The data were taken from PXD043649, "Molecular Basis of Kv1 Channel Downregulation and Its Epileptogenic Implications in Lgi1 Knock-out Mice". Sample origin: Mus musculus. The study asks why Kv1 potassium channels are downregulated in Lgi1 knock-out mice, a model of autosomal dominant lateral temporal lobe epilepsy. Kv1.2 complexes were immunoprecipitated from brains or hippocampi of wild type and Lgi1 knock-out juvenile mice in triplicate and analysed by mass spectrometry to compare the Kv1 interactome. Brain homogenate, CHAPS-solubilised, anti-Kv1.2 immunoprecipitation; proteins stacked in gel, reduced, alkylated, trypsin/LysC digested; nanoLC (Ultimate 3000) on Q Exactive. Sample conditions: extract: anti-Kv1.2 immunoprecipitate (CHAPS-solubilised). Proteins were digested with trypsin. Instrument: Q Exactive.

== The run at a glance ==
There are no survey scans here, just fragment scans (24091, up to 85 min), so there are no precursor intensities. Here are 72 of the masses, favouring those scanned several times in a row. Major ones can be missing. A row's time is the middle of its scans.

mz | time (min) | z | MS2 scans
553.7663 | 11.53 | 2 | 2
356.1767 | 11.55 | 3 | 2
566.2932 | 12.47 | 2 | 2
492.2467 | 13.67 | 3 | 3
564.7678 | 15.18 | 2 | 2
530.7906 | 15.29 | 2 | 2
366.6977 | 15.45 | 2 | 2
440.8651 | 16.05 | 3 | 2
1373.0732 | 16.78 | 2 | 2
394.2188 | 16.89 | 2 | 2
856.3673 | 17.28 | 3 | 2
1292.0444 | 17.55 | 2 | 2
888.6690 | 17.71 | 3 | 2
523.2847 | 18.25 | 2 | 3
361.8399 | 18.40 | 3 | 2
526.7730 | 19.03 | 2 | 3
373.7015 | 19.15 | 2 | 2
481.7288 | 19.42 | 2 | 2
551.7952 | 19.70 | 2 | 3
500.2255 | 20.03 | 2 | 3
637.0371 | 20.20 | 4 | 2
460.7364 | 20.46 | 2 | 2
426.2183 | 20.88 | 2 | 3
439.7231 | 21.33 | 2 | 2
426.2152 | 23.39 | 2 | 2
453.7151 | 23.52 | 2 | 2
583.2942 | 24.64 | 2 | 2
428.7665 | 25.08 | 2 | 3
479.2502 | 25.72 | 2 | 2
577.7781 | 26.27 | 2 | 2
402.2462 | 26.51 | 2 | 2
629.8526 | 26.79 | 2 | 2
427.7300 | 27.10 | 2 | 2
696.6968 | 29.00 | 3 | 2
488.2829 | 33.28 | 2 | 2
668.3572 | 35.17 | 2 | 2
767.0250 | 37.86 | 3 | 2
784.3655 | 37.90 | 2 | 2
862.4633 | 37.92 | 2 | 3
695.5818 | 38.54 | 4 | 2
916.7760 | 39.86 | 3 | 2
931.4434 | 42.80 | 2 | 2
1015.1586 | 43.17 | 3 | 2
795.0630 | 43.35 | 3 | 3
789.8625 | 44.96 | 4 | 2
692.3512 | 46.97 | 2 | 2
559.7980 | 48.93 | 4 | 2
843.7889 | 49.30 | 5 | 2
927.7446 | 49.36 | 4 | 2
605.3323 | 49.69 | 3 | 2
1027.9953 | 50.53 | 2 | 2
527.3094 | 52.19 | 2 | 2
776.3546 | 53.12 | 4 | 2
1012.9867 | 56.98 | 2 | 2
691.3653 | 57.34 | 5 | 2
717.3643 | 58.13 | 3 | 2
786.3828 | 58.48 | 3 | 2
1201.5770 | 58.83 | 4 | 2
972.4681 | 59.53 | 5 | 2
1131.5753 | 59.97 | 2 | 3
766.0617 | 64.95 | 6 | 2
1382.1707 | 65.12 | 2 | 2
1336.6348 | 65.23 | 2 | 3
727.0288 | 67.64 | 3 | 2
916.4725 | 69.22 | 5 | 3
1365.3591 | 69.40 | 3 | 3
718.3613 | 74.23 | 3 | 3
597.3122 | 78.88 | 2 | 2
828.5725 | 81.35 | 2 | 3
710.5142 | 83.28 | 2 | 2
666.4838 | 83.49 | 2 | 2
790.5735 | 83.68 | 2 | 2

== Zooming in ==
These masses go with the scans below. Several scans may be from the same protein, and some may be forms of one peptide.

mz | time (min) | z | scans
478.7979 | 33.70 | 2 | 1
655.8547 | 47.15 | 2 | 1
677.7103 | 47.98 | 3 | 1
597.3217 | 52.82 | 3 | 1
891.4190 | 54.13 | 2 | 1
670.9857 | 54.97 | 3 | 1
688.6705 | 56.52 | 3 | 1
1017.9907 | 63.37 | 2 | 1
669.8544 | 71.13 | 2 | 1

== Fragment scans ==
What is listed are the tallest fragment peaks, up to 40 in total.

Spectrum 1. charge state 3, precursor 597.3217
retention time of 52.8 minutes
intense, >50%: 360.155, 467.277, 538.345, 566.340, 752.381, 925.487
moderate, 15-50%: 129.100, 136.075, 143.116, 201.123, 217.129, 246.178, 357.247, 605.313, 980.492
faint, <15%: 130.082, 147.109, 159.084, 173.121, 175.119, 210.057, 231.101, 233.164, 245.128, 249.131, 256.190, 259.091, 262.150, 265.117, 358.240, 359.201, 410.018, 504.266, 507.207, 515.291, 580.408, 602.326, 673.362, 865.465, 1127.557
Leading candidate: RPVNVPFDIFTEEVK (prob. 0.99)
Annotated peaks: {"y2": 246.178, "y4": 504.266, "y5": 605.313, "y6": 752.381, "y7": 865.465, "y8": 980.492, "y9": 1127.557, "b4": 467.277, "b5": 566.340, "b8": 925.487, "y1-18": 129.100, "a5": 538.345, "internal-PF": 245.128, "internal-EE": 259.091, "internal-PFD": 360.155, "internal-FTEE": 507.207}

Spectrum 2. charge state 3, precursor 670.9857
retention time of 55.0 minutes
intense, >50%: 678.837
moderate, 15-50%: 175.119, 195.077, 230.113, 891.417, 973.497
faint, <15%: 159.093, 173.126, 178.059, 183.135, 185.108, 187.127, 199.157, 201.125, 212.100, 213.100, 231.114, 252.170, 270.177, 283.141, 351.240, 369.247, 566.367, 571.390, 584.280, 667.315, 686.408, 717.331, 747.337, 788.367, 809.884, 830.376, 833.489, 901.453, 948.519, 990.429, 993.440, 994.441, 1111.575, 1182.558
Leading candidate: TQYFDPLRNEYFFDR (prob. 0.99)
Annotated peaks: {"y1": 175.119, "y4": 584.280, "y5": 747.337, "y7": 990.429, "y10(2+)": 678.837, "y12(2+)": 809.884, "y13(2+)": 891.417, "b2": 230.113, "b2-18": 212.100}
Probable co-eluting peptide: NRPSFDAILYYYQSGGR, 3+, precursor 669.66. Ions: y6 667.315, b6 717.331, b7 788.367, y7 830.376, b8 901.453, y8 993.440

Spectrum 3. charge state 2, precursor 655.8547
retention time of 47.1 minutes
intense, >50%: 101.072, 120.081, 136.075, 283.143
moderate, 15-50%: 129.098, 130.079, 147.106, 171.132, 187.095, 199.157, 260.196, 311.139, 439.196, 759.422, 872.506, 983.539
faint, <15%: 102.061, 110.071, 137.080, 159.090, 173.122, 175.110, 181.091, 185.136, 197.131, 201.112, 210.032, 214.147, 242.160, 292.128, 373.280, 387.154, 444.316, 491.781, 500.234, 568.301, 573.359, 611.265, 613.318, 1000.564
Leading candidate: FYQLGEEALLK (prob. 0.99)
Annotated peaks: {"y2": 260.196, "y3": 373.280, "y4": 444.316, "y5": 573.359, "y7": 759.422, "y8": 872.506, "y9": 1000.564, "b2": 311.139, "b3": 439.196, "y9-17": 983.539, "y9-18(2+)": 491.781, "a2": 283.143, "internal-YQ": 292.128, "Q immonium": 101.072, "F immonium": 120.081, "Y immonium": 136.075, "Y immonium isotope": 137.080}

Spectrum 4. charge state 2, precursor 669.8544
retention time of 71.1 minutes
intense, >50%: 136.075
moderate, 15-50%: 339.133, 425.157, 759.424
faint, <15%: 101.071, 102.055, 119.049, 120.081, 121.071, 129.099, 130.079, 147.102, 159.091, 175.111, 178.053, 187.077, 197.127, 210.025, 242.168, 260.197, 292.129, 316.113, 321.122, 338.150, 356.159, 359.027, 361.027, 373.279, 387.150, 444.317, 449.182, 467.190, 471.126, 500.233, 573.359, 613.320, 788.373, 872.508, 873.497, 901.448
Compared with scan 3, this peptide measures about 28.00 Da heavier. Recurring here: scan 3's y2, y3, y4, y5, y7 and y8. Moved by the same mass: scan 3's b2 to 339.133, b3 to 467.190.
Leading candidate: (+27.99)-FYQLGEEALLK (prob. 0.85)
Annotated peaks: {"y2": 260.197, "y3": 373.279, "y4": 444.317, "y5": 573.359, "y7": 759.424, "y8": 872.508, "b2": 339.133, "b3": 467.190, "b2-18": 321.122, "b3-18": 449.182, "internal-YQ": 292.129, "internal-GEE": 316.113, "internal-GEEA": 387.150, "Q immonium": 101.071, "E immonium": 102.055, "F immonium": 120.081, "Y immonium": 136.075}

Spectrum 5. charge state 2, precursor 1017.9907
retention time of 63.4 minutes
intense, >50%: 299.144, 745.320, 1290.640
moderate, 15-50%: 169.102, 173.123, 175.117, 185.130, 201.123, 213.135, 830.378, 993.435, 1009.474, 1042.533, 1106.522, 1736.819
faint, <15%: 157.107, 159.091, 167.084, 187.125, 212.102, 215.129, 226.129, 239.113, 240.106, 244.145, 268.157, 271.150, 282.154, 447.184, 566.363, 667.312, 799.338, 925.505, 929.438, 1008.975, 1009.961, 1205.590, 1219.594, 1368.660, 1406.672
Leading candidate: (+27.99)-NRPSFDAILYYYQSGGR (prob. 0.85)
Annotated peaks: {"y1": 175.117, "y6": 667.312, "y7": 830.378, "y8": 993.435, "y9": 1106.522, "y10": 1219.594, "y11": 1290.640, "y15": 1736.819, "b2": 299.144, "b6": 745.320, "b8": 929.438, "b9": 1042.533, "b10": 1205.590, "b11": 1368.660, "y1-18": 157.107, "b7-17": 799.338, "a2": 271.150, "prec-18(2+)": 1008.975, "prec-17(2+)": 1009.474, "internal-PSFD": 447.184}

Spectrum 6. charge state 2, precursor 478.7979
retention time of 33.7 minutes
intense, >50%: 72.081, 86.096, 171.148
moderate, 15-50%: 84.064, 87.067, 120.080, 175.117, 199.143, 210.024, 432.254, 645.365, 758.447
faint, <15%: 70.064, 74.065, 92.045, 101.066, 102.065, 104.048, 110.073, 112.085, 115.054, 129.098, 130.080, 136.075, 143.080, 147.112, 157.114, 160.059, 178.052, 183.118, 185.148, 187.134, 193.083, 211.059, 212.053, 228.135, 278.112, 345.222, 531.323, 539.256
Leading candidate: VVINVSGLR (prob. 0.99)
Annotated peaks: {"y1": 175.117, "y3": 345.222, "y4": 432.254, "y5": 531.323, "y6": 645.365, "y7": 758.447, "b2": 199.143, "a2": 171.148, "internal-IN": 228.135, "V immonium": 72.081, "L/I immonium": 86.096, "R-17 immonium": 112.085}

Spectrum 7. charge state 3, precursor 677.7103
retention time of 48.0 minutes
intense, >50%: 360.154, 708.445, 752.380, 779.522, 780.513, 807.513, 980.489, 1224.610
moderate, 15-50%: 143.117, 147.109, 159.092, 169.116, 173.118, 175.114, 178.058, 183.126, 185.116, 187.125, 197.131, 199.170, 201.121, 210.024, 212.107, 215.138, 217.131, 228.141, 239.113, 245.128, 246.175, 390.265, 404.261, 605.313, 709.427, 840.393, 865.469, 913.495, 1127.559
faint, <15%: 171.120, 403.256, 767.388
Relative to scan 1, the neutral mass is about 241.17 Da heavier. Recurring here: that scan's y5, y6, y7, y8 and y9. Shifted by that mass: scan 1's b4 to 708.445 (b6 here), b5 to 807.513 (b7 here).
Leading candidate: LKRPVNVPFDIFTEEVK (prob. 0.90)
Annotated peaks: {"y5": 605.313, "y6": 752.380, "y7": 865.469, "y8": 980.489, "y9": 1127.559, "y10": 1224.610, "b6": 708.445, "b7": 807.513, "b7(2+)": 404.261, "a7": 779.522, "internal-PFD": 360.154}

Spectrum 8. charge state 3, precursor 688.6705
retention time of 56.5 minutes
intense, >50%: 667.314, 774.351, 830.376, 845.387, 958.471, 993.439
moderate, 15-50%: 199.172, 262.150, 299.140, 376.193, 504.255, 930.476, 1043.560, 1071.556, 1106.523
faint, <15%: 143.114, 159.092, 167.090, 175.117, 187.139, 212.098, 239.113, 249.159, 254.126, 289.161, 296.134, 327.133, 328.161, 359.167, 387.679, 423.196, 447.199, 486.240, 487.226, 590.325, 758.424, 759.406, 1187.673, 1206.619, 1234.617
Compared with scan 5, this peptide measures about 29.02 Da heavier. The peaks in common include scan 5's y1, y6, y7, y8 and y9. Shifted by that mass: that scan's b6 to 774.351, b8 to 958.471, b9 to 1071.556, b10 to 1234.617.
Leading candidate: NRPSFD(+57.02)AILYYYQSGGR (prob. 0.60); else (+57.02)-NRPSFDAILYYYQSGGR (prob. 0.05)
The doubt is over which residue is modified.
Annotated peaks for the leading candidate: {"y1": 175.117, "y3": 289.161, "y4": 376.193, "y5": 504.255, "y6": 667.314, "y7": 830.376, "y8": 993.439, "y9": 1106.523, "b6": 774.351, "b6(2+)": 387.679, "b7": 845.387, "b7(2+)": 423.196, "b8": 958.471, "b9": 1071.556, "b10": 1234.617, "y4-17": 359.167, "y5-18": 486.240, "y5-17": 487.226, "b2-17": 254.126, "a8": 930.476, "a9": 1043.560, "a10": 1206.619, "internal-YY-28": 299.140, "internal-YY": 327.133}

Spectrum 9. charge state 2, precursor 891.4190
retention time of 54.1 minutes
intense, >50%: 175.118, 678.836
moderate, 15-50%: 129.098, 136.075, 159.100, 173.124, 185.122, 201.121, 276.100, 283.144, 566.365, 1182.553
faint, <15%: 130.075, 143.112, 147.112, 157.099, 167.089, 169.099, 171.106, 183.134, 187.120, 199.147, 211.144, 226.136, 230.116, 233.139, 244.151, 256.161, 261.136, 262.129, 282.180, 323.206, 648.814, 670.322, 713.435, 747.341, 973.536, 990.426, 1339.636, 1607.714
Against scan 2, the neutral mass is about 229.11 Da lighter. Recurring here: that scan's y1, y5, y7 and y10(2+).
Leading candidate: YFDPLRNEYFFDR (prob. 0.90)
Annotated peaks: {"y1": 175.118, "y5": 747.341, "y7": 990.426, "y10(2+)": 678.836, "b12": 1607.714, "y10-17": 1339.636, "y10-17(2+)": 670.322, "a2": 283.144, "Y immonium": 136.075}

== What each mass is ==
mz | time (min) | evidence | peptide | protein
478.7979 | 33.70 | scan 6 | VVINVSGLR | Kcna4
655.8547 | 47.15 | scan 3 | FYQLGEEALLK | Kcna4
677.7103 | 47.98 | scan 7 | LKRPVNVPFDIFTEEVK | Kcna4
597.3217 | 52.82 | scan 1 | RPVNVPFDIFTEEVK | Kcna4
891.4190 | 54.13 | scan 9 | YFDPLRNEYFFDR | Kcna4 (or a close relative)
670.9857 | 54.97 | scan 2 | TQYFDPLRNEYFFDR | Kcna4
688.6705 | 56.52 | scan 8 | NRPSFD(+57.02)AILYYYQSGGR (uncertain) | Kcna4 (or a close relative), if the peptide is right
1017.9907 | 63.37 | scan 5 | (+27.99)-NRPSFDAILYYYQSGGR | Kcna4 (or a close relative)
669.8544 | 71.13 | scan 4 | (+27.99)-FYQLGEEALLK | Kcna4

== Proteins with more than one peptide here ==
- Scans 1, 2, 3, 4, 5, 6, 7 and 9: 7 peptides of Potassium voltage-gated channel subfamily A member 4 (Kcna4, Q61423). These scans cover residues 179-187 and 210-269 of its 654 residues. 2 of the peptides could also come from a close relative. Scan 8 may belong here too.